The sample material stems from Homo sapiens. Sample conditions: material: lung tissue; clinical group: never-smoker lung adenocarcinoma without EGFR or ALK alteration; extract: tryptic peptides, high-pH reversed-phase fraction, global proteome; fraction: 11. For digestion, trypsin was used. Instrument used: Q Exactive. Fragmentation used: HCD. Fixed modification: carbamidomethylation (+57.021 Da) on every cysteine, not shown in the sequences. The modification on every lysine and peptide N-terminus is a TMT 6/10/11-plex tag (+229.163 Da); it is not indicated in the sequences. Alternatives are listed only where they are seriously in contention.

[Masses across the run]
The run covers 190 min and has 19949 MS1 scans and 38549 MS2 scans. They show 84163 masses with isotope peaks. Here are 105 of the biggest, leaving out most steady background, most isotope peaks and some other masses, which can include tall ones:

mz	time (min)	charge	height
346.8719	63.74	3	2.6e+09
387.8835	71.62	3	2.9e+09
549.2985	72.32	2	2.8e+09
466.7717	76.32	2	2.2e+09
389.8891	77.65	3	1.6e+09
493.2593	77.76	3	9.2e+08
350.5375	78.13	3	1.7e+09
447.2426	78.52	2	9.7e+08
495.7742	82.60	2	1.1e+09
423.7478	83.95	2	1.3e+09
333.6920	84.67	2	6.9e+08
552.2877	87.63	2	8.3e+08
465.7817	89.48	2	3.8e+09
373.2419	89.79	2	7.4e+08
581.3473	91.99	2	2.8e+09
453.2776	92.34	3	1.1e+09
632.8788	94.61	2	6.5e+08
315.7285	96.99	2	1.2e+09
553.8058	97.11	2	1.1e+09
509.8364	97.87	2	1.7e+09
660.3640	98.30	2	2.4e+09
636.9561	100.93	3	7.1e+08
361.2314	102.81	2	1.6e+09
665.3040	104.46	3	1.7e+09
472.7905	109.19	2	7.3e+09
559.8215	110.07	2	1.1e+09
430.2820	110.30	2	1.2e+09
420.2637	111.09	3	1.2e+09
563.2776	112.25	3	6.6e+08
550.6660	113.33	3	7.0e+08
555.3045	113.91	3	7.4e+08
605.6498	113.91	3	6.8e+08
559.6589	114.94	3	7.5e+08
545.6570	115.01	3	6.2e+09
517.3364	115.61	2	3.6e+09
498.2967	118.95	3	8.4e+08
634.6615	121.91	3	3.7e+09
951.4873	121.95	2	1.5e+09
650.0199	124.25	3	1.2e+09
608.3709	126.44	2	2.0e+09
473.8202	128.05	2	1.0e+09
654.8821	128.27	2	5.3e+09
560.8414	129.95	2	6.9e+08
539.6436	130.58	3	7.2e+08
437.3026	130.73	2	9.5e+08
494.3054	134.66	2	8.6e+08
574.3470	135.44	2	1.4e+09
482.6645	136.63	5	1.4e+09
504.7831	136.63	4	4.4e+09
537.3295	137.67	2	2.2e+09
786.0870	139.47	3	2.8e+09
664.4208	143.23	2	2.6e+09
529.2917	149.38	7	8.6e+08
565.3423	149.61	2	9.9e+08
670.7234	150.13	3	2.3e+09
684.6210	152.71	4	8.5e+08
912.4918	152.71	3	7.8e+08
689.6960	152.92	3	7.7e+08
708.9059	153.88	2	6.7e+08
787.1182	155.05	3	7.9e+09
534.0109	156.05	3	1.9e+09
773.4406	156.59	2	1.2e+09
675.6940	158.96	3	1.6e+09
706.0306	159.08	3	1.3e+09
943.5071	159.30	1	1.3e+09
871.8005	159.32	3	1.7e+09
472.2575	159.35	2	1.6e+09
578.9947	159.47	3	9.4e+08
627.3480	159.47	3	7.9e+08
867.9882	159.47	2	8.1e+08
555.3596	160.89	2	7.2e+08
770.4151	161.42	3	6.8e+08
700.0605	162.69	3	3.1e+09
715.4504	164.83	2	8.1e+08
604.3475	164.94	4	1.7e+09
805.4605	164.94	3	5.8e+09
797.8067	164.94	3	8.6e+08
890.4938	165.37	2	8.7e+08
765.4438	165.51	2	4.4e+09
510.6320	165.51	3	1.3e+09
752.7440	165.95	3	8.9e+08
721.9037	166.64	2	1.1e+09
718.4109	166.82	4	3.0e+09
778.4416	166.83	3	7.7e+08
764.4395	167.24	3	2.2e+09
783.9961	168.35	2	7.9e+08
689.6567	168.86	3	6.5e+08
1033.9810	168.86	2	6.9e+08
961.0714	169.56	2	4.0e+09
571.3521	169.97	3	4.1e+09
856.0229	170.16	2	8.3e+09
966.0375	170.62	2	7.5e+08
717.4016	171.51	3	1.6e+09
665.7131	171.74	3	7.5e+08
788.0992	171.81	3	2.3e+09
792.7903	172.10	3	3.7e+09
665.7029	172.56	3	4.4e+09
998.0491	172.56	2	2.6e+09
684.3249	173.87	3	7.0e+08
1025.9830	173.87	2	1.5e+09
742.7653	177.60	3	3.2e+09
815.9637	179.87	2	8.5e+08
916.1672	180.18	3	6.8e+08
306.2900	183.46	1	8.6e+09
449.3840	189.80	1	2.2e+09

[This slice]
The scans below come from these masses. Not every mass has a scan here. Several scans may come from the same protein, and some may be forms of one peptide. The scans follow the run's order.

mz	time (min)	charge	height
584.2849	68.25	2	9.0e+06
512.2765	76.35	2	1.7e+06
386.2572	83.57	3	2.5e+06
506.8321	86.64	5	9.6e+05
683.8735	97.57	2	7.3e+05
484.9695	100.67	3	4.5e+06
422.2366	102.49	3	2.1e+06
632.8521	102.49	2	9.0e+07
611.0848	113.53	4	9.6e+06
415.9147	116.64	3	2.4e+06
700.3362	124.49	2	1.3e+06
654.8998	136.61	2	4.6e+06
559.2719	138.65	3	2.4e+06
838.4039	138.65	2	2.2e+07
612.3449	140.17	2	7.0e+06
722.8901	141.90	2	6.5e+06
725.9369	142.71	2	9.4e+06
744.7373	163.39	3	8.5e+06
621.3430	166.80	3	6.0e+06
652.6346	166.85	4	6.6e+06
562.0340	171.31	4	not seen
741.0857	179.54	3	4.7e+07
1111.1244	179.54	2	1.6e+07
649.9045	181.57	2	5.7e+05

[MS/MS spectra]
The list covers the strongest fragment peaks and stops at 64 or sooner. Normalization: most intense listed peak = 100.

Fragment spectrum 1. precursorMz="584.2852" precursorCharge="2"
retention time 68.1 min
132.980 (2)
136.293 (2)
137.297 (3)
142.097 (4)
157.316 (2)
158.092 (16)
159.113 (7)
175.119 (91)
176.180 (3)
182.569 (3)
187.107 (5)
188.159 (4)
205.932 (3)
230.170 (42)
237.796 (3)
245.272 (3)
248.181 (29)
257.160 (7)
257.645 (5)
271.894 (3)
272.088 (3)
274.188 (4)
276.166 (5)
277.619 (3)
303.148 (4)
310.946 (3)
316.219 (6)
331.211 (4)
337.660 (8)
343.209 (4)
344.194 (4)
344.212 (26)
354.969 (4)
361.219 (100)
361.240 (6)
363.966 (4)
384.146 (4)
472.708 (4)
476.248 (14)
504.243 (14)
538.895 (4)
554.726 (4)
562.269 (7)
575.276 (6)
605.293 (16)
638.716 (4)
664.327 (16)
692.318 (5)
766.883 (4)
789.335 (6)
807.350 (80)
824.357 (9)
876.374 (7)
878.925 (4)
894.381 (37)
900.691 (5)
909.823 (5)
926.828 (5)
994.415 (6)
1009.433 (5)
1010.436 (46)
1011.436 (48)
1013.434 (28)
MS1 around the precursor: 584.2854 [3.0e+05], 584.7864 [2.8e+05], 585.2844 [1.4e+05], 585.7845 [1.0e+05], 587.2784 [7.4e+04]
Candidate peptides:
1. NCTSDSVR (confident, 99%)
Protein: Focal adhesion kinase 1 (PTK2, Q05397)
Peak assignments:
158.092 → y1-NH3
159.113 → internal SV-CO
175.119 → y1
187.107 → internal SV
230.170 → cleaved tag
257.160 → y2-NH3
274.188 → y2
316.219 → a1
343.209 → y3-H2O
344.194 → y3-NH3
344.212 → b1
361.219 → y3
476.248 → y4
504.243 → b2
575.276 → parent-H2O^2
605.293 → b3
664.327 → y6
692.318 → b4
789.335 → b5-H2O
807.350 → b5
824.357 → y7
876.374 → b6-H2O
894.381 → b6

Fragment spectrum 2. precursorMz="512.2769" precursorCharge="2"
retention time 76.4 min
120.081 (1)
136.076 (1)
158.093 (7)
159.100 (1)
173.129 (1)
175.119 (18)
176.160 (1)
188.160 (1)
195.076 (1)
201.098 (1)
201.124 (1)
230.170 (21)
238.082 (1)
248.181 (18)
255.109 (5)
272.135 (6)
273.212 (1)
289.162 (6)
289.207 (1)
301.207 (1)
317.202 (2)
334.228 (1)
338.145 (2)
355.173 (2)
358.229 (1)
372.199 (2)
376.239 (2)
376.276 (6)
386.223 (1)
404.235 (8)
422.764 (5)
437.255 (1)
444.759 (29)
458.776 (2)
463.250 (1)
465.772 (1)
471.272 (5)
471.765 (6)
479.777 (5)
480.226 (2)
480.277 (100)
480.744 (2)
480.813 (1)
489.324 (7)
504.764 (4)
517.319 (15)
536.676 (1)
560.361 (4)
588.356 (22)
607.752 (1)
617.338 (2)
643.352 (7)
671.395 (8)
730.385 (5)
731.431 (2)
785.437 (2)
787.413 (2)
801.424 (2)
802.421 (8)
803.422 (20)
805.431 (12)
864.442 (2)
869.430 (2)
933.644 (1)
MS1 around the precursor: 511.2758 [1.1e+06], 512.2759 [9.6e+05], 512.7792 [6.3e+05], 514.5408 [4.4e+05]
Candidate peptides:
1. SSLAM[Oxidation]NR (fairly confident, 85%)
Protein: Structural maintenance of chromosomes protein 4 (SMC4, Q9NTJ3)
Peak assignments:
158.093 → y1-NH3
175.119 → y1
230.170 → cleaved tag
272.135 → y2-NH3
289.162 → y2
289.207 → a1
317.202 → b1
372.199 → y3-CH4SO
376.239 → a2
386.223 → b2-H2O
404.235 → b2
480.277 → parent-CH4SO^2
489.324 → a3
517.319 → b3
560.361 → a4
588.356 → b4
643.352 → y6-CH4SO
671.395 → b5-CH4SO
785.437 → b6-CH4SO

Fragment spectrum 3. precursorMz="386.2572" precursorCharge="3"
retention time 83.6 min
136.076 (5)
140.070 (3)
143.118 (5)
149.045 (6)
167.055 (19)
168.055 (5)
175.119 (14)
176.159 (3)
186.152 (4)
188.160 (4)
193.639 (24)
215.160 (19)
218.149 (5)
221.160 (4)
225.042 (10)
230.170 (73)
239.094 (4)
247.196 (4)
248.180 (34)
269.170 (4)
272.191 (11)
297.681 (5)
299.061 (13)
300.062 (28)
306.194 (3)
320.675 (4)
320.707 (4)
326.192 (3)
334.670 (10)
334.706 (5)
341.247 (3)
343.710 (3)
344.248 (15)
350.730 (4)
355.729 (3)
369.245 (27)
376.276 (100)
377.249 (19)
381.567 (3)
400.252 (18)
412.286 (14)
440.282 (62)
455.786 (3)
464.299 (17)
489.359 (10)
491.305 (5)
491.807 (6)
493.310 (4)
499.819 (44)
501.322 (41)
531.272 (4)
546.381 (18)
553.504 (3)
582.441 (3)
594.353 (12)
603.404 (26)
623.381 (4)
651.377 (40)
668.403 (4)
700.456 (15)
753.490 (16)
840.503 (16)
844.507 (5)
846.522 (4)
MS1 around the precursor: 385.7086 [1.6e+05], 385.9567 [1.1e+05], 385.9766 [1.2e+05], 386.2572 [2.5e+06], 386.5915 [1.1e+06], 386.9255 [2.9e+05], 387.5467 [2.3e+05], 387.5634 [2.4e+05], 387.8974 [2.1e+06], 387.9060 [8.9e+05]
Candidate peptides:
1. RAPGGIK (confident, 99%)
Protein: Myeloid leukemia factor 1 (MLF1, P58340)
Peak assignments:
193.639 → b1^2
230.170 → cleaved tag
269.170 → b3-NH3^2
297.681 → b4-NH3^2
306.194 → b4^2
326.192 → b5-NH3^2
334.706 → b5^2
350.730 → y5^2
376.276 → y1
440.282 → b2-NH3
489.359 → y2
546.381 → y3
594.353 → b4-NH3
603.404 → y4
651.377 → b5-NH3
668.403 → b5
700.456 → y5

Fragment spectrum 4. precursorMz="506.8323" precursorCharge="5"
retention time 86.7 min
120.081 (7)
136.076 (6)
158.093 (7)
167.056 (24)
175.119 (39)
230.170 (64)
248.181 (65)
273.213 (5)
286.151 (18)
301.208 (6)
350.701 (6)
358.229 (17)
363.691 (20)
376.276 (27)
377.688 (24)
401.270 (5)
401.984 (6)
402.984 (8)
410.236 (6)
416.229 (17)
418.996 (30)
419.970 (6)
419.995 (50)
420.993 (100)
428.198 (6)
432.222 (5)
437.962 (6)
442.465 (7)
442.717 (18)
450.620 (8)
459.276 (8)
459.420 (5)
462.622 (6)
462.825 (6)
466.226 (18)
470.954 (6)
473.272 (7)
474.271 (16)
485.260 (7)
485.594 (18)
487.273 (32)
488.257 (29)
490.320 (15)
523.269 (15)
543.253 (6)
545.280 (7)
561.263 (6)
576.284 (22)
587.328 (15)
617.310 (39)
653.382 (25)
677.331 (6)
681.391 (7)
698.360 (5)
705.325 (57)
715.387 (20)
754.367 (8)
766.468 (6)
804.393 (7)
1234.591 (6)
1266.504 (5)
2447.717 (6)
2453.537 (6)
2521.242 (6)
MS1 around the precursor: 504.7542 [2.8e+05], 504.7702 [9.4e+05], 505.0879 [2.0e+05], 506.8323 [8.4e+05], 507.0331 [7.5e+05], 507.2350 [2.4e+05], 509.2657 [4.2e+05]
Candidate peptides: unidentified

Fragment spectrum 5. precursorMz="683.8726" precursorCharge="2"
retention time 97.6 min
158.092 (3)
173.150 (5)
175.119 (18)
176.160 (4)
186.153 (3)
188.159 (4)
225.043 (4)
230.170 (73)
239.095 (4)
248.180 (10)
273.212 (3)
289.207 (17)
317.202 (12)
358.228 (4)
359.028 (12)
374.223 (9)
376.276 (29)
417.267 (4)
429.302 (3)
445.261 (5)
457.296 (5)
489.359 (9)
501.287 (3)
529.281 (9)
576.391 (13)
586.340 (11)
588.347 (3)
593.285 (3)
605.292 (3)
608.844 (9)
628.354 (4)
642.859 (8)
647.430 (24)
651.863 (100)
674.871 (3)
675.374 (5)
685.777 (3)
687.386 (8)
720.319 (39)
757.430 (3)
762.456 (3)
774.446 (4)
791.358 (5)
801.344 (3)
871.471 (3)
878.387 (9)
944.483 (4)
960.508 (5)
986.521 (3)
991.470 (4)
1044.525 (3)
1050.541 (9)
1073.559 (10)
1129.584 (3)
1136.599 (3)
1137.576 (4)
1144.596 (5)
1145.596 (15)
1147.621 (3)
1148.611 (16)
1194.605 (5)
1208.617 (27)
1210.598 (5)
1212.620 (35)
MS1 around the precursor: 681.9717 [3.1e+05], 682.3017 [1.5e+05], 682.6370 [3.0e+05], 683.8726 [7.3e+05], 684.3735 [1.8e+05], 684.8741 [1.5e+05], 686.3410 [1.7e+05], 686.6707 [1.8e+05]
Candidate peptides:
1. SGACDASIK (confident, 99%)
Protein: Guanine nucleotide-binding protein G(I)/G(S)/G(T) subunit beta-2 (GNB2, P62879)
Peak assignments:
230.170 → cleaved tag
289.207 → a1
317.202 → b1
374.223 → b2
376.276 → y1
417.267 → a3
445.261 → b3
489.359 → y2
576.391 → y3
605.292 → b4
647.430 → y4
674.871 → parent-H2O^2
675.374 → parent-H2O^2 13C
720.319 → b5
762.456 → y5
791.358 → b6
878.387 → b7
991.470 → b8
1050.541 → y8

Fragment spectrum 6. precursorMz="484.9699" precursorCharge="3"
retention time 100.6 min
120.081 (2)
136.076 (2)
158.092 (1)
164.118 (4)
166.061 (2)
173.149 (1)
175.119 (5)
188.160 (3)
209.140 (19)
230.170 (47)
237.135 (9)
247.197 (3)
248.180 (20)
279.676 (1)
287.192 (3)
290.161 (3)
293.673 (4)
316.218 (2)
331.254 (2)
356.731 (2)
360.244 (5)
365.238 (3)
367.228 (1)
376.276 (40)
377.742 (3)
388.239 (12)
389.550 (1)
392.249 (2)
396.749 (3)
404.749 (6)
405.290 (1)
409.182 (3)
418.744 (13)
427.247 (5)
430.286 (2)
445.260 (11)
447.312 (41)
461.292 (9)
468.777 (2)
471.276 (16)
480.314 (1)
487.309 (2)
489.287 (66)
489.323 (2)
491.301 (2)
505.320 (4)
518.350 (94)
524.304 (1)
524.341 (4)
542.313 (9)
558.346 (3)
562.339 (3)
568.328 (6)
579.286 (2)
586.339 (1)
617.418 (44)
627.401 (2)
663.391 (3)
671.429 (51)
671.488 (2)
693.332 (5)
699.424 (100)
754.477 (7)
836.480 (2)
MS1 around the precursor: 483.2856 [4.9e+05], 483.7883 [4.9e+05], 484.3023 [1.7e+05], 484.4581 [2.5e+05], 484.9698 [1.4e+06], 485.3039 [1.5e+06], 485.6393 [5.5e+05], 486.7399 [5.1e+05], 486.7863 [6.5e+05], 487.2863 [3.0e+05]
Candidate peptides:
1. GTTPLHVAAK (confident, 99%)
Protein: ARF GTPase-activating protein GIT1 (GIT1, Q9Y2X7)
Peak assignments:
209.140 → internal HV-CO
230.170 → cleaved tag
237.135 → internal HV
287.192 → b1
360.244 → a2
376.276 → y1
377.742 → y5^2
388.239 → b2
418.744 → b6^2
430.286 → y2-NH3
447.312 → y2
461.292 → a3
471.276 → b3-H2O
489.287 → b3
518.350 → y3
558.346 → a4
568.328 → b4-H2O
586.339 → b4
617.418 → y4
671.429 → a5
699.424 → b5
754.477 → y5
836.480 → b6

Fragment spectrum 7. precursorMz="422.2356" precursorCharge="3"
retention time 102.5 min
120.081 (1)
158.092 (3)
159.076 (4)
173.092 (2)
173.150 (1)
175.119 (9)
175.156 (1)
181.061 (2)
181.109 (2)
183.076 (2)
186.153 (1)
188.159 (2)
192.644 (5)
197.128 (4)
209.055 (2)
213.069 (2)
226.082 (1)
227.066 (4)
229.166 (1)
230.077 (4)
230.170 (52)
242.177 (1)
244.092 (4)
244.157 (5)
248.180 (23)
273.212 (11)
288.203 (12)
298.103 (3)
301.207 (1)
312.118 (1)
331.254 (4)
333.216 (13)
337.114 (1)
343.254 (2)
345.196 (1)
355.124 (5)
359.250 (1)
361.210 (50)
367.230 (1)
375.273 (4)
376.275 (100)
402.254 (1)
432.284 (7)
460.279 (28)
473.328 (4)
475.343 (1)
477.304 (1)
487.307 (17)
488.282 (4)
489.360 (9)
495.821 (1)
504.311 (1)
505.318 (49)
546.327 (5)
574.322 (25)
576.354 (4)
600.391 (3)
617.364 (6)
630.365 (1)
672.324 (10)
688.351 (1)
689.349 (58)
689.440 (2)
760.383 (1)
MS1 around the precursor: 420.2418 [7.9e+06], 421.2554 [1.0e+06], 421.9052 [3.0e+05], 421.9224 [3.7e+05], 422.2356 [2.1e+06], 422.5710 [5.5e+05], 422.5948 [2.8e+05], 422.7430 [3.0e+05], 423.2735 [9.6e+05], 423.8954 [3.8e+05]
Candidate peptides:
1. MVNDAEK (confident, 99%)
Protein: Endoplasmic reticulum chaperone BiP (HSPA5, P11021)
Peak assignments:
230.077 → internal ND
230.170 → cleaved tag
244.157 → y2-H2O^2
333.216 → a1
359.250 → y1-NH3
361.210 → b1
376.275 → y1
432.284 → a2
460.279 → b2
487.307 → y2-H2O
505.318 → y2
546.327 → a3
574.322 → b3
576.354 → y3
672.324 → b4-NH3
689.349 → b4
760.383 → b5

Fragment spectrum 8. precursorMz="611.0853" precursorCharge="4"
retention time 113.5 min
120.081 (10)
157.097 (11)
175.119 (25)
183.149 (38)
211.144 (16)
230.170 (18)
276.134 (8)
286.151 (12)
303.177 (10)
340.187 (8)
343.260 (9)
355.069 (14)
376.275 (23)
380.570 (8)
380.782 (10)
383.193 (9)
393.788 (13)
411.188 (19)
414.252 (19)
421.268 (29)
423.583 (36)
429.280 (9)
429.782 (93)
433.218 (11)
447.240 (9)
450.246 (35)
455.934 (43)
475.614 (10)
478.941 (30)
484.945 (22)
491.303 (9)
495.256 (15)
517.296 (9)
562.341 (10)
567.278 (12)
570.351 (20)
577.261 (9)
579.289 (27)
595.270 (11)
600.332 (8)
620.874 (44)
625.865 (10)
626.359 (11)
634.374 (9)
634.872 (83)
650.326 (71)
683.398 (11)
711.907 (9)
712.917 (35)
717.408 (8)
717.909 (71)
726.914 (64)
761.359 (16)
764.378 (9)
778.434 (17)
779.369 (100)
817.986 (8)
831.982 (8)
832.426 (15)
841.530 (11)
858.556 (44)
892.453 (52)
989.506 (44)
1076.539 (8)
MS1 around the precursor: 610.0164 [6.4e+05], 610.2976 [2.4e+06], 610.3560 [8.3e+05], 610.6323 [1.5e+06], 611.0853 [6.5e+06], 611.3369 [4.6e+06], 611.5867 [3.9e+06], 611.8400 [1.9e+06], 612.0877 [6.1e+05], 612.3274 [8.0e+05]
Candidate peptides:
1. KRDPPSEPSPLEAEFQR (confident, 99%)
Protein: Receptor-type tyrosine-protein phosphatase C (PTPRC, P08575)
Peak assignments:
120.081 → F immonium
175.119 → y1
183.149 → internal PL-CO
211.144 → internal PL
230.170 → cleaved tag
276.134 → internal FQ
286.151 → y2-NH3
303.177 → y2
340.187 → internal PLE
380.570 → b6^3
411.188 → internal PPSE
421.268 → b3-NH3^2
423.583 → b7^3
429.782 → b3^2
433.218 → y3-NH3
450.246 → y3
455.934 → b8^3
484.945 → b9^3
495.256 → y8^2
517.296 → b10^3
570.351 → b6^2
579.289 → y4
595.270 → internal PPSEPS
625.865 → b7-H2O^2
626.359 → b7-NH3^2
634.872 → b7^2
650.326 → y5
683.398 → b8^2
717.909 → b9-H2O^2
726.914 → b9^2
761.359 → y6-H2O
779.369 → y6
831.982 → b11^2
841.530 → b3-NH3
858.556 → b3
892.453 → y7
989.506 → y8
1076.539 → y9

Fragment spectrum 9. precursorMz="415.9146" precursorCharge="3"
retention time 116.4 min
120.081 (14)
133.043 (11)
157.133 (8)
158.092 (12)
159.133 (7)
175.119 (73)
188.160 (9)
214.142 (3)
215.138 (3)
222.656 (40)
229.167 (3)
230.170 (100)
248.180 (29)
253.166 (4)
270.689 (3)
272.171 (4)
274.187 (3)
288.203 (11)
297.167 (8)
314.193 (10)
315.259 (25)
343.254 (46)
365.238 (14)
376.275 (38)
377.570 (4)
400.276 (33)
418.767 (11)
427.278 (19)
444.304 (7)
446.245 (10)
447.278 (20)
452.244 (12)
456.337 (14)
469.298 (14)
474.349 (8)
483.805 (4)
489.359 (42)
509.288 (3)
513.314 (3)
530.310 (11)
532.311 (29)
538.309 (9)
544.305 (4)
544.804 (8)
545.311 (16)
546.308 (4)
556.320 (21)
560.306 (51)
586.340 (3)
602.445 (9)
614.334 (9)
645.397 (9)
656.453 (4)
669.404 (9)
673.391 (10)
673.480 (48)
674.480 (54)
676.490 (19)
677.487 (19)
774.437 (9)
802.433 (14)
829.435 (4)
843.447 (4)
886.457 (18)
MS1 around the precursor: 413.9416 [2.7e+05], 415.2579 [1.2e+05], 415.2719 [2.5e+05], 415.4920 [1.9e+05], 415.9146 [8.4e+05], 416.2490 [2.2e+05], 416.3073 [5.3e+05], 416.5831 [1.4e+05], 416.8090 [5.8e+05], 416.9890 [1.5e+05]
Candidate peptides:
1. LGCLEIRR (tentative, 60%)
2. LGCLELRR (doubtful, 35%)
Protein: Focal adhesion kinase 1 (PTK2, Q05397) (or a close relative)
Peak assignments, assuming the first:
133.043 → C(cam) immonium
158.092 → y1-NH3
175.119 → y1
214.142 → y3-NH3^2
222.656 → y3^2
230.170 → cleaved tag
314.193 → y2-NH3
315.259 → a1
343.254 → b1
400.276 → b2
427.278 → y3-NH3
444.304 → y3
452.244 → y7^2
532.311 → a3
556.320 → y4-NH3
560.306 → b3
645.397 → a4
669.404 → y5-NH3
673.391 → b4
774.437 → a5
802.433 → b5
829.435 → y6-NH3
886.457 → y7-NH3

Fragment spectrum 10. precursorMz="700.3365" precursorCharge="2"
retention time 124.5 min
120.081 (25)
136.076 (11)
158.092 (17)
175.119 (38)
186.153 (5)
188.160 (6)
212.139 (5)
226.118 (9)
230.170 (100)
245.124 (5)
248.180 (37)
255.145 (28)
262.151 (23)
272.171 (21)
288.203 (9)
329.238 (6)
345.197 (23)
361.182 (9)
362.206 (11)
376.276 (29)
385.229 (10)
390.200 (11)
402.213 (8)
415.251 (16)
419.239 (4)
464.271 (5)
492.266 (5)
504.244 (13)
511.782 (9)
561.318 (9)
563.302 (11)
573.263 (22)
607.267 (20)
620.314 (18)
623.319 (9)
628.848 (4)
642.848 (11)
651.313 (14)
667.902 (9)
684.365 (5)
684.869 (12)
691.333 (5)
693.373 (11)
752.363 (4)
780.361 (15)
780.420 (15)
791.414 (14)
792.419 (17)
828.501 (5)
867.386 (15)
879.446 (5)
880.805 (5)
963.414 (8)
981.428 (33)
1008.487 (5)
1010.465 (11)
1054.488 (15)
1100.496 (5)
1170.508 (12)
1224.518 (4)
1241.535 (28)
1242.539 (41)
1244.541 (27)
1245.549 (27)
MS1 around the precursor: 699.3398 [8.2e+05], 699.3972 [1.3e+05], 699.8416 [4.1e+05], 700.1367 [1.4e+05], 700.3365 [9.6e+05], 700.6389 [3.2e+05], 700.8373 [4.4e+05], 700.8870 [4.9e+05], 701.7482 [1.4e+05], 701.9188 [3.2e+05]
Candidate peptides:
1. CNFESNFPR (confident, 99%)
Protein: Chromosome alignment-maintaining phosphoprotein 1 (CHAMP1, Q96JM3)
Peak assignments:
120.081 → F immonium
158.092 → y1-NH3
175.119 → y1
230.170 → cleaved tag
255.145 → y2-NH3
272.171 → y2
362.206 → a1
390.200 → b1
402.213 → y3-NH3
419.239 → y3
504.244 → b2
620.314 → y5
623.319 → a3
651.313 → b3
691.333 → parent-H2O^2
752.363 → a4
780.361 → b4
867.386 → b5
963.414 → b6-H2O
981.428 → b6
1010.465 → y8

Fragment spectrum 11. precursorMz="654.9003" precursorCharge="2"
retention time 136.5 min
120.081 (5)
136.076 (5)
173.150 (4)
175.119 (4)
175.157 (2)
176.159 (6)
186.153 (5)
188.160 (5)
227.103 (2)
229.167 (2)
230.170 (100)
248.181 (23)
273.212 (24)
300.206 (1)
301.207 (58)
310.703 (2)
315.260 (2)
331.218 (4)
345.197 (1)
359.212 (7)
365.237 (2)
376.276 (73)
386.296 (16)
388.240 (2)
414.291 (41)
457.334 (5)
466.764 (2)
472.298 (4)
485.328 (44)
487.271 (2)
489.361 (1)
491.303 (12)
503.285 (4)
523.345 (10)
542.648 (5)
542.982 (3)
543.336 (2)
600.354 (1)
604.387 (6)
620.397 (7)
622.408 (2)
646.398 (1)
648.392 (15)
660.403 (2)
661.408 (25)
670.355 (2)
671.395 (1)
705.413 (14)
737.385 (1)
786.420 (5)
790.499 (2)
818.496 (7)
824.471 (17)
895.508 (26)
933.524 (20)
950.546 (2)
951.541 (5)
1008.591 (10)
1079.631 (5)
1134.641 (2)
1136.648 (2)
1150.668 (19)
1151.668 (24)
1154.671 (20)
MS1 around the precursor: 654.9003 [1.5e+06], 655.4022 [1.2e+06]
Candidate peptides:
1. ALAYGLDK (tentative, 50%)
2. AIAYGLDK (tentative, 50%)
Protein: Endoplasmic reticulum chaperone BiP (HSPA5, P11021) (or a close relative)
Peak assignments, assuming the first:
136.076 → Y immonium
230.170 → cleaved tag
273.212 → a1
301.207 → b1
376.276 → y1
386.296 → a2
414.291 → b2
457.334 → a3
485.328 → b3
491.303 → y2
604.387 → y3
620.397 → a4
648.392 → b4
661.408 → y4
705.413 → b5
790.499 → a6
818.496 → b6
824.471 → y5
895.508 → y6
933.524 → b7
1008.591 → y7

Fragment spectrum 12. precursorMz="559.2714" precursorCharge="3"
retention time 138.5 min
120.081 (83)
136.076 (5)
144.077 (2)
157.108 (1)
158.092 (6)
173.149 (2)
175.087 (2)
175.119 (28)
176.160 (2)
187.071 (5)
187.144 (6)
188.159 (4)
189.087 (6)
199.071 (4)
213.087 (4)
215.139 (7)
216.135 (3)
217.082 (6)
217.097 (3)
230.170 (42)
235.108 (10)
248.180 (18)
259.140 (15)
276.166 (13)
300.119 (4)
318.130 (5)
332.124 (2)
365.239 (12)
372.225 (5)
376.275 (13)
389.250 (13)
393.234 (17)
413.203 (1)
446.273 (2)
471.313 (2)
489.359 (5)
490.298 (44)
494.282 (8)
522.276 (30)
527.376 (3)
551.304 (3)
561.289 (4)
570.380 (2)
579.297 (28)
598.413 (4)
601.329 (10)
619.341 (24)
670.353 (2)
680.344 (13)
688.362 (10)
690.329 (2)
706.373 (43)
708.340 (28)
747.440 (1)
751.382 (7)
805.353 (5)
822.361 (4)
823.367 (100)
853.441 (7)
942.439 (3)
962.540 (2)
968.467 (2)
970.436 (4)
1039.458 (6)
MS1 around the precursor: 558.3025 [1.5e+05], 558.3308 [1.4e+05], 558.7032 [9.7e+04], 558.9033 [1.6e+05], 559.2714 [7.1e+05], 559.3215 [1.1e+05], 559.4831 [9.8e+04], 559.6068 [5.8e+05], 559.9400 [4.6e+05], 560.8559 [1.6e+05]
Candidate peptides:
1. YEGEDFSETLTR (confident, 99%)
Protein: Endoplasmic reticulum chaperone BiP (HSPA5, P11021)
Peak assignments:
120.081 → F immonium
136.076 → Y immonium
157.108 → y1-H2O
158.092 → y1-NH3
175.119 → y1
187.071 → internal EG
187.144 → internal TL-CO
189.087 → internal SE-CO
199.071 → internal SE-H2O
215.139 → internal TL
217.082 → internal SE
217.097 → internal FS-H2O
230.170 → cleaved tag
235.108 → internal FS
259.140 → y2-NH3
276.166 → y2
300.119 → internal SET-H2O
318.130 → internal SET
365.239 → a1
372.225 → y3-NH3
389.250 → y3
393.234 → b1
490.298 → y4
494.282 → a2
522.276 → b2
551.304 → a3
561.289 → b3-H2O
579.297 → b3
601.329 → y5-H2O
619.341 → y5
680.344 → a4
688.362 → y6-H2O
690.329 → b4-H2O
706.373 → y6
708.340 → b4
805.353 → b5-H2O
823.367 → b5
853.441 → y7
942.439 → a6
968.467 → y8
970.436 → b6
1039.458 → b7-H2O

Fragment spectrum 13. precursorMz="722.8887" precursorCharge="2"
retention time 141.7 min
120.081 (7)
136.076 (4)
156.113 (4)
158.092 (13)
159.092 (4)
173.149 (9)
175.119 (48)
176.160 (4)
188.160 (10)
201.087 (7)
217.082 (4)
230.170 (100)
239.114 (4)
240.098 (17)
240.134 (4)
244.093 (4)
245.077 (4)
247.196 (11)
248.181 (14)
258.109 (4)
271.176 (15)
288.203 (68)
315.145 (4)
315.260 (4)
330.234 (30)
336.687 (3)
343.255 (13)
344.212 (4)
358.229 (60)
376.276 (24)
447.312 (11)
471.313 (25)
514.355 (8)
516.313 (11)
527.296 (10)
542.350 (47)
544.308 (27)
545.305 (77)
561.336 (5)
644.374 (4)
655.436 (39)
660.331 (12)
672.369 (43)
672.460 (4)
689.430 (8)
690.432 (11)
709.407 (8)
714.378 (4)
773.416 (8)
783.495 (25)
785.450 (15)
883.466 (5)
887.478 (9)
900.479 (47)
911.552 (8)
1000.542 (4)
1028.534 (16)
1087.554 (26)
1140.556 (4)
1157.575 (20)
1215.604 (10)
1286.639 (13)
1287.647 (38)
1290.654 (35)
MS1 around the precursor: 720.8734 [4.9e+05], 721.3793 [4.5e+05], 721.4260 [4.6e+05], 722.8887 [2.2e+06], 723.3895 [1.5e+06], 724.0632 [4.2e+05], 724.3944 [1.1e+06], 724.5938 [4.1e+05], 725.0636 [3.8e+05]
Candidate peptides:
1. QWQLDQELR (confident, 99%)
Protein: [F-actin]-monooxygenase MICAL1 (MICAL1, Q8TDZ2)
Peak assignments:
158.092 → y1-NH3
159.092 → W immonium
175.119 → y1
230.170 → cleaved tag
240.098 → internal QE-H2O
244.093 → internal DQ
258.109 → internal QE
271.176 → y2-NH3
288.203 → y2
315.145 → internal WQ
330.234 → a1
358.229 → b1
516.313 → a2
527.296 → y4-H2O
544.308 → b2
545.305 → y4
644.374 → a3
660.331 → y5
672.369 → b3
714.378 → parent-NH3^2
773.416 → y6
785.450 → b4
900.479 → b5
1000.542 → a6
1028.534 → b6
1087.554 → y8
1140.556 → b7-NH3
1157.575 → b7

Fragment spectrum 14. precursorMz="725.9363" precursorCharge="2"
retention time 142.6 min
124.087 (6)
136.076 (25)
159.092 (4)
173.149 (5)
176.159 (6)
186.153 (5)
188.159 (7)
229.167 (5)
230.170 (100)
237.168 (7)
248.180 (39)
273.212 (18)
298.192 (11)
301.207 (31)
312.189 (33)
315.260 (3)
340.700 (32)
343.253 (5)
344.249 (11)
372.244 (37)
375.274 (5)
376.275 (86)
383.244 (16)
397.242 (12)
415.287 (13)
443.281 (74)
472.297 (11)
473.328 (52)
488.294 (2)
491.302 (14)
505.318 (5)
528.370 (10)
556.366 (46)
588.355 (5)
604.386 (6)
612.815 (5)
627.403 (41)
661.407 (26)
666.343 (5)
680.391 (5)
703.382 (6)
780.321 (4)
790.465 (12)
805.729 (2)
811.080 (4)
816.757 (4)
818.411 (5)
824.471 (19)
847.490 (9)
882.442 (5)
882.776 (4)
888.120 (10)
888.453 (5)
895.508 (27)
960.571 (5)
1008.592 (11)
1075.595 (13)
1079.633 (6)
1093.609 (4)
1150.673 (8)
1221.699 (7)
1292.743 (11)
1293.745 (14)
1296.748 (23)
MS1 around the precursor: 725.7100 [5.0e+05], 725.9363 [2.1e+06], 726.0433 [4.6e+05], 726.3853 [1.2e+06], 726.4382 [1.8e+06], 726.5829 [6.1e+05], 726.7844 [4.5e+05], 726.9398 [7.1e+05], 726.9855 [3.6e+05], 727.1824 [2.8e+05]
Candidate peptides:
1. AAALAYGLDK (tentative, 50%)
2. AAAIAYGLDK (tentative, 50%)
Protein: Endoplasmic reticulum chaperone BiP (HSPA5, P11021) (or a close relative)
Peak assignments, assuming the first:
136.076 → Y immonium
230.170 → cleaved tag
273.212 → a1
301.207 → b1
344.249 → a2
372.244 → b2
376.275 → y1
415.287 → a3
443.281 → b3
491.302 → y2
528.370 → a4
556.366 → b4
604.386 → y3
627.403 → b5
661.407 → y4
790.465 → b6
824.471 → y5
847.490 → b7
895.508 → y6
960.571 → b8
1008.592 → y7
1075.595 → b9
1079.633 → y8
1150.673 → y9

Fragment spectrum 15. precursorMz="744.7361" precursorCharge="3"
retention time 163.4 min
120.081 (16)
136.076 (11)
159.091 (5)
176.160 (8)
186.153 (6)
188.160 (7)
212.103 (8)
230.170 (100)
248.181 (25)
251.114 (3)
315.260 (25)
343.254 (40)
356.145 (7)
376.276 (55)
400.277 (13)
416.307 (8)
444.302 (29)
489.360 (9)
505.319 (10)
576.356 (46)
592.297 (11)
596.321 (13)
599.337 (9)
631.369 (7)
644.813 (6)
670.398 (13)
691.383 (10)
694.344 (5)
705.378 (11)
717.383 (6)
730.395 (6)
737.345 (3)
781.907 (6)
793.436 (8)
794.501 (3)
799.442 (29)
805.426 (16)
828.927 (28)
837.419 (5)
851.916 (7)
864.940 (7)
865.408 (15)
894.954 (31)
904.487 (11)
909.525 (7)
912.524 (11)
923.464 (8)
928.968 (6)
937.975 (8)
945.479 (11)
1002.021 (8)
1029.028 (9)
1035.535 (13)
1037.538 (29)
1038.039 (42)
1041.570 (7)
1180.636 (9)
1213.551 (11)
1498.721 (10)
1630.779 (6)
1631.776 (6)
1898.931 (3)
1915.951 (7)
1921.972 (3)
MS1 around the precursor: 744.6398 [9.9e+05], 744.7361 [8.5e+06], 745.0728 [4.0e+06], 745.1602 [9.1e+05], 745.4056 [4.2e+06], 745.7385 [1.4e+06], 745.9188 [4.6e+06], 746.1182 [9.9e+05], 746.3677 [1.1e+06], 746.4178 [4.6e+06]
Against scan 7, this peptide measures about 967.50 Da heavier. Recurring here: scan 7's y1, y2 and y3.
Candidate peptides:
1. LTPEEIERMVNDAEK (confident, 99%)
Protein: Endoplasmic reticulum chaperone BiP (HSPA5, P11021)
Peak assignments:
230.170 → cleaved tag
315.260 → a1
343.254 → b1
356.145 → internal PEE
376.276 → y1
416.307 → a2
444.302 → b2
505.319 → y2
576.356 → y3
596.321 → y8^2
599.337 → b8^2
670.398 → b4
691.383 → y4
717.383 → y10^2
781.907 → y11^2
799.442 → b5
805.426 → y5
828.927 → b12^2
837.419 → y12-H2O^2
894.954 → y13^2
904.487 → y6
912.524 → b6
928.968 → b14^2
945.479 → y14^2
1035.535 → y7
1041.570 → b7
1180.636 → b8-NH3

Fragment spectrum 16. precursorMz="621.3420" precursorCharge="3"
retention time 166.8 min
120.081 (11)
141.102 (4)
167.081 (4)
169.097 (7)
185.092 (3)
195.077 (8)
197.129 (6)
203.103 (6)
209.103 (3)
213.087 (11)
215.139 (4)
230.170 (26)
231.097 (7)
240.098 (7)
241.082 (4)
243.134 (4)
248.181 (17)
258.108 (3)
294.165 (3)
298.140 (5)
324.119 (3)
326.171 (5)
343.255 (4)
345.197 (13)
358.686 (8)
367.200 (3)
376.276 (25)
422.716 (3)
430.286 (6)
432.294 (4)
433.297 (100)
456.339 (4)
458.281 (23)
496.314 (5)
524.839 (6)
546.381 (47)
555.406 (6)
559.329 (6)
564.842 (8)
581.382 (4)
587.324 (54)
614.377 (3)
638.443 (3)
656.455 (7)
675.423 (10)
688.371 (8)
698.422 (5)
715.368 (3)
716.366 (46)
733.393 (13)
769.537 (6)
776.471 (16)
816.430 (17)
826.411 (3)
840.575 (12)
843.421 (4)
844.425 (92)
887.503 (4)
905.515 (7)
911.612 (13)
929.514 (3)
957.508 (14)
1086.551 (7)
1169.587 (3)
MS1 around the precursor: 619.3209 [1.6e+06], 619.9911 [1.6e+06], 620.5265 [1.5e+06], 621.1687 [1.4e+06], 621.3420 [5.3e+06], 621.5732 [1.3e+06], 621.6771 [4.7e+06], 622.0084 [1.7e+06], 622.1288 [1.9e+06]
Candidate peptides:
1. DLEEQIETELGK (confident, 99%)
Protein: Coiled-coil domain-containing protein 22 (CCDC22, O60826)
Peak assignments:
203.103 → internal ET-CO
213.087 → internal ET-H2O
215.139 → internal LE-CO
230.170 → cleaved tag
231.097 → internal ET
240.098 → internal EQ-H2O
243.134 → internal LE
258.108 → internal EQ
345.197 → b1
376.276 → y1
430.286 → a2
433.297 → y2
458.281 → b2
546.381 → y3
559.329 → a3
587.324 → b3
675.423 → y4
688.371 → a4
716.366 → b4
776.471 → y5
816.430 → a5
826.411 → b5-H2O
844.425 → b5
887.503 → y6-H2O
905.515 → y6
929.514 → a6
957.508 → b6
1086.551 → b7
1169.587 → b8-H2O

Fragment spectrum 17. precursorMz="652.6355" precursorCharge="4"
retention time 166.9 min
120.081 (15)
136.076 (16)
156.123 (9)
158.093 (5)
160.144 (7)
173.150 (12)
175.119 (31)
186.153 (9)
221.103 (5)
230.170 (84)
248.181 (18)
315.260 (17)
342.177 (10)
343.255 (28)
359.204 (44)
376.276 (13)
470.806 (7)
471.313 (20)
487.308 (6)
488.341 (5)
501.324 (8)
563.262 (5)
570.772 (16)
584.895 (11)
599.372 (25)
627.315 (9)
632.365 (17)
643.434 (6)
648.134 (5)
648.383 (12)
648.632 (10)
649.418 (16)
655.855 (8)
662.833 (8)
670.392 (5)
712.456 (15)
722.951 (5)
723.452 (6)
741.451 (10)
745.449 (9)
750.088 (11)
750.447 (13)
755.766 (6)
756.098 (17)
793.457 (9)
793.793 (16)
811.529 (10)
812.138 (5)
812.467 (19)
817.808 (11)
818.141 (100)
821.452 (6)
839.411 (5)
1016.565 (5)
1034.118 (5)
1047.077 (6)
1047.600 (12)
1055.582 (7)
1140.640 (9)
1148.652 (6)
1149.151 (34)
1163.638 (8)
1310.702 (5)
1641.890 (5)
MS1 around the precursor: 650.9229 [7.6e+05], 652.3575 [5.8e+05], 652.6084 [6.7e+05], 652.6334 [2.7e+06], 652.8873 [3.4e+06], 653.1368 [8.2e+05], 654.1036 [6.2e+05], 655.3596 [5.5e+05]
Candidate peptides:
1. IQQLVKEFFNGKEPSR (confident, 99%)
Protein: Endoplasmic reticulum chaperone BiP (HSPA5, P11021)
Peak assignments:
120.081 → F immonium
158.093 → y1-NH3
175.119 → y1
230.170 → cleaved tag
315.260 → a1
342.177 → y3-NH3
343.255 → b1
359.204 → y3
471.313 → b2
584.895 → b6^2
599.372 → b3
648.134 → parent-H2O^4
648.383 → parent-NH3^4
648.632 → parent-NH3^4 13C
649.418 → b7^2
655.855 → y9^2
670.392 → y13^3
712.456 → b4
722.951 → b8^2
723.452 → b8^2 13C
750.447 → b13^3
755.766 → y15^3
756.098 → y15^3 13C
811.529 → b5
1016.565 → y7
1163.638 → y8
1310.702 → y9

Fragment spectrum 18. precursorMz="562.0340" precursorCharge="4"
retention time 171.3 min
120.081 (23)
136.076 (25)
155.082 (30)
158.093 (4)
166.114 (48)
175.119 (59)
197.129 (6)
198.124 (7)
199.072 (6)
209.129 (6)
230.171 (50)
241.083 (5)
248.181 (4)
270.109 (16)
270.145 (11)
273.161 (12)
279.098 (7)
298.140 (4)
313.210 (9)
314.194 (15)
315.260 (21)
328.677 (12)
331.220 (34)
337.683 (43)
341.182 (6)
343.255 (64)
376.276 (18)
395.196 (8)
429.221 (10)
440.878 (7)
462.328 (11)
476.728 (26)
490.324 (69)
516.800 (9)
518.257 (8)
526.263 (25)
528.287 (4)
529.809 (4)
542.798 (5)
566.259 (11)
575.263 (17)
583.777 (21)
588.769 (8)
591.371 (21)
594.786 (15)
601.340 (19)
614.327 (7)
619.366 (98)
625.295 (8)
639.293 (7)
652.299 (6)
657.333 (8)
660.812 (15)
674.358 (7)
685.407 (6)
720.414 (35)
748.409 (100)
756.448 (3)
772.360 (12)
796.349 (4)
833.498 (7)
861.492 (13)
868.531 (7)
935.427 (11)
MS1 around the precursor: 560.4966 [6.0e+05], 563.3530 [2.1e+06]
Candidate peptides:
1. LFEELAM[Oxidation]DVYDEVDRR (fairly confident, 90%)
Protein: ARF GTPase-activating protein GIT1 (GIT1, Q9Y2X7) (or a close relative)
Peak assignments:
120.081 → F immonium
136.076 → Y immonium
158.093 → y1-NH3
166.114 → y2^2
175.119 → y1
230.171 → cleaved tag
273.161 → y4^2
279.098 → internal YD
313.210 → y2-H2O
314.194 → y2-NH3
315.260 → a1
328.677 → y5-H2O^2
331.220 → y2
337.683 → y5^2
343.255 → b1
395.196 → y6^2
429.221 → y3-NH3
462.328 → a2
476.728 → y7^2
490.324 → b2
526.263 → y8^2
528.287 → y4-NH3
575.263 → y9-NH3^2
583.777 → y9^2
591.371 → a3
619.366 → b3
657.333 → y5-NH3
674.358 → y5
720.414 → a4
748.409 → b4
772.360 → y6-NH3
833.498 → a5
861.492 → b5
935.427 → y7-NH3

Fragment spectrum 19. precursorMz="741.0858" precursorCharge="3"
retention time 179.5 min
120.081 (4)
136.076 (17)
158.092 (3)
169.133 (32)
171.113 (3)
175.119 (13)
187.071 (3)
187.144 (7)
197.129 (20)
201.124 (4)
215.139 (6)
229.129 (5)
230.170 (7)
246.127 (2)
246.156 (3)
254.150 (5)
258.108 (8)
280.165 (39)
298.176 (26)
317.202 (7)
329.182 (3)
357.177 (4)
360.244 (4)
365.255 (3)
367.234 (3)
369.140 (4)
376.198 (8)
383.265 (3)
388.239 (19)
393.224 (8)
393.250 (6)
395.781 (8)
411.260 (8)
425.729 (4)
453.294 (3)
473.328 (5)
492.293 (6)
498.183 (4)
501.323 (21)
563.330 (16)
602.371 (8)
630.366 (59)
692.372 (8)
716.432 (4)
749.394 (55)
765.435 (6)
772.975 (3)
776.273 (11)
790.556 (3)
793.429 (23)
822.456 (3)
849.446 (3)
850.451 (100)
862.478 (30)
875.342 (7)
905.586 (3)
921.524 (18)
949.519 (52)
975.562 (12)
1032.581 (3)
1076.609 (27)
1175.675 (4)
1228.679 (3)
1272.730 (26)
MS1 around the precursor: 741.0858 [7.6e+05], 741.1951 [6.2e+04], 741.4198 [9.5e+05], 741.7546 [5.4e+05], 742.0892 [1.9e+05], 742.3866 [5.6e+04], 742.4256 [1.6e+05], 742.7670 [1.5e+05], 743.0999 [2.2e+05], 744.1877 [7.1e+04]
Candidate peptides:
1. SALEYGVPVTLIGEAVFAR (confident, 99%)
Protein: 6-phosphogluconate dehydrogenase, decarboxylating (PGD, P52209)
Peak assignments:
120.081 → F immonium
136.076 → Y immonium
158.092 → y1-NH3
169.133 → internal VP-CO
171.113 → internal IG
175.119 → y1
187.071 → internal GE
187.144 → internal TL-CO
197.129 → internal VP
201.124 → internal VT
215.139 → internal TL
229.129 → y2-NH3
230.170 → cleaved tag
246.156 → y2
254.150 → internal GVP
258.108 → internal GEA
280.165 → internal PVT-H2O
298.176 → internal PVT
317.202 → b1
357.177 → internal GEAV
360.244 → a2
376.198 → y3-NH3
388.239 → b2
393.224 → y3
411.260 → internal PVTL
473.328 → a3
492.293 → y4
501.323 → b3
563.330 → y5
602.371 → a4
630.366 → b4
692.372 → y6
749.394 → y7
765.435 → a5
793.429 → b5
822.456 → a6
850.451 → b6
862.478 → y8
921.524 → a7
949.519 → b7
975.562 → y9
1076.609 → y10
1175.675 → y11
1228.679 → b10-H2O
1272.730 → y12

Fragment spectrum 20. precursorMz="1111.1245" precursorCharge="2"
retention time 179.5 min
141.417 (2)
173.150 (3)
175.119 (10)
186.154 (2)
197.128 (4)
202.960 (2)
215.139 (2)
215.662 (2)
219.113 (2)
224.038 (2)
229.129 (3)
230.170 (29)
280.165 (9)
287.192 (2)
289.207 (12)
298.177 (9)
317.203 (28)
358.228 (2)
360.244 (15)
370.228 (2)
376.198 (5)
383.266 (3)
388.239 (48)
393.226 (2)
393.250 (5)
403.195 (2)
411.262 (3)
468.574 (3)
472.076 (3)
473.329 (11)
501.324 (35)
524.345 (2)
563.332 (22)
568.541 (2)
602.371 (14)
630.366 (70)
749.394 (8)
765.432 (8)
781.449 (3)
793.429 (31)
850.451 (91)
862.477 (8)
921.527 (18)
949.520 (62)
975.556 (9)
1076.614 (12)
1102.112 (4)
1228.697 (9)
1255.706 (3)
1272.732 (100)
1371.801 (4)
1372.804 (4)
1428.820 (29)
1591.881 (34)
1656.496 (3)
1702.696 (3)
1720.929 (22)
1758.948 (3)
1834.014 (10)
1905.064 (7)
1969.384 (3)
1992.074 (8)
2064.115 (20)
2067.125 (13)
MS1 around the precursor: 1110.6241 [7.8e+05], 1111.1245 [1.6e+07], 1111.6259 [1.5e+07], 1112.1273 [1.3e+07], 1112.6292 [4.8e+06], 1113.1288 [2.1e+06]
Same neutral mass as scan 19, at another charge and at about the same time. Recurring here: scan 19's y1, y3, y5, y7, y8, y9, y10 and y12.
Candidate peptides:
1. SALEYGVPVTLIGEAVFAR (confident, 99%)
Protein: 6-phosphogluconate dehydrogenase, decarboxylating (PGD, P52209)
Peak assignments:
175.119 → y1
197.128 → internal VP
215.139 → internal TL
219.113 → internal FA
229.129 → y2-NH3
230.170 → cleaved tag
280.165 → internal PVT-H2O
289.207 → a1
298.177 → internal PVT
317.203 → b1
360.244 → a2
370.228 → b2-H2O
376.198 → y3-NH3
388.239 → b2
393.226 → y3
411.262 → internal PVTL
473.329 → a3
501.324 → b3
524.345 → internal PVTLI
563.332 → y5
602.371 → a4
630.366 → b4
749.394 → y7
765.432 → a5
793.429 → b5
850.451 → b6
862.477 → y8
921.527 → a7
949.520 → b7
975.556 → y9
1076.614 → y10
1102.112 → parent-H2O^2
1255.706 → y12-NH3
1272.732 → y12
1371.801 → y13
1372.804 → y13 13C
1428.820 → y14
1591.881 → y15
1720.929 → y16
1834.014 → y17
1905.064 → y18

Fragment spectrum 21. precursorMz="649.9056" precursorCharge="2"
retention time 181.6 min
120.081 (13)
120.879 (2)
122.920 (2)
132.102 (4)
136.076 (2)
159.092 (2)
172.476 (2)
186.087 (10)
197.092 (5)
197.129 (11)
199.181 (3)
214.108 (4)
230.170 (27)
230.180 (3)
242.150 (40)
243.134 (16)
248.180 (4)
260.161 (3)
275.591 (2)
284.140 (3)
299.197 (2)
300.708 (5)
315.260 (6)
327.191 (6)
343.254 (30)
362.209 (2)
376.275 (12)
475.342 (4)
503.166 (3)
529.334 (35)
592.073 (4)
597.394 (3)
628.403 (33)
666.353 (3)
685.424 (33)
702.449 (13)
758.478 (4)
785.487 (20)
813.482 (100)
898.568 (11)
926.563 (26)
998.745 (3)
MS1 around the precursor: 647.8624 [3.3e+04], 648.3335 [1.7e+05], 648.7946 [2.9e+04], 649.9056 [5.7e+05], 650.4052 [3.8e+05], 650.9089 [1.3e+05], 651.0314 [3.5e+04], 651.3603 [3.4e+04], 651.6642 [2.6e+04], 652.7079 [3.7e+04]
Candidate peptides:
1. LWVGQLLQL (confident, 99%)
Protein: [F-actin]-monooxygenase MICAL1 (MICAL1, Q8TDZ2)
Peak assignments:
132.102 → y1
159.092 → W immonium
186.087 → internal GQ
230.170 → cleaved tag
242.150 → y2-H2O
243.134 → y2-NH3
260.161 → y2
315.260 → a1
343.254 → b1
529.334 → b2
628.403 → b3
685.424 → b4
785.487 → a5
813.482 → b5
898.568 → a6
926.563 → b6

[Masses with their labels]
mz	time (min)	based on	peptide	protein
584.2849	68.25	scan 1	NCTSDSVR	PTK2
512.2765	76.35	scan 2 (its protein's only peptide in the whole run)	SSLAM[Oxidation]NR	SMC4 (rests on one peptide)
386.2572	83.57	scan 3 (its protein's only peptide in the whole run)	RAPGGIK	MLF1 (rests on one peptide)
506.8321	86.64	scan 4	not assigned	-
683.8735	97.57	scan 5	SGACDASIK	GNB2
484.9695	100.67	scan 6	GTTPLHVAAK	GIT1
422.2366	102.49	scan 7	MVNDAEK	HSPA5
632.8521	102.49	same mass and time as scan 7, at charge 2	MVNDAEK	HSPA5
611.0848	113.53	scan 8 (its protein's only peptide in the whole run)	KRDPPSEPSPLEAEFQR	PTPRC (rests on one peptide)
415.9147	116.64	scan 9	LGCLEIRR (I or L uncertain)	PTK2 (or a close relative)
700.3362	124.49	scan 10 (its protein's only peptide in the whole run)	CNFESNFPR	CHAMP1 (rests on one peptide)
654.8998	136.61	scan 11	ALAYGLDK (I or L uncertain)	HSPA5 (or a close relative)
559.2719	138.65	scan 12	YEGEDFSETLTR	HSPA5
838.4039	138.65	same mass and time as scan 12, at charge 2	YEGEDFSETLTR	HSPA5
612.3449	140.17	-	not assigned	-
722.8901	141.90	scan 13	QWQLDQELR	MICAL1
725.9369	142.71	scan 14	AAALAYGLDK (I or L uncertain)	HSPA5 (or a close relative)
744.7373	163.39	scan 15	LTPEEIERMVNDAEK	HSPA5
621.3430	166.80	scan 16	DLEEQIETELGK	CCDC22
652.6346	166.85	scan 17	IQQLVKEFFNGKEPSR	HSPA5
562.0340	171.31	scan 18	LFEELAM[Oxidation]DVYDEVDRR	GIT1 (or a close relative)
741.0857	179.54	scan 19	SALEYGVPVTLIGEAVFAR	PGD
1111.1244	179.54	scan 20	SALEYGVPVTLIGEAVFAR	PGD
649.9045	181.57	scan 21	LWVGQLLQL	MICAL1

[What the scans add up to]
- Scans 1 and 9: 2 peptides of Focal adhesion kinase 1 (PTK2, Q05397). These scans cover residues 171-178 and 458-465 of its 1052 residues. 1 of the peptides could also come from a close relative.
- Scans 6 and 18: 2 peptides of ARF GTPase-activating protein GIT1 (GIT1, Q9Y2X7). These scans cover residues 167-176 and 275-290 of its 761 residues. 1 of the peptides could also come from a close relative.
- Scans 7, 11, 12, 14, 15 and 17: 6 peptides of Endoplasmic reticulum chaperone BiP (HSPA5, P11021). These scans cover residues 204-213, 313-324, 371-386 and 533-547 of its 654 residues. 2 of the peptides could also come from a close relative.
- Scans 13 and 21: 2 peptides of [F-actin]-monooxygenase MICAL1 (MICAL1, Q8TDZ2). These scans cover residues 969-977 and 1004-1012 of its 1067 residues.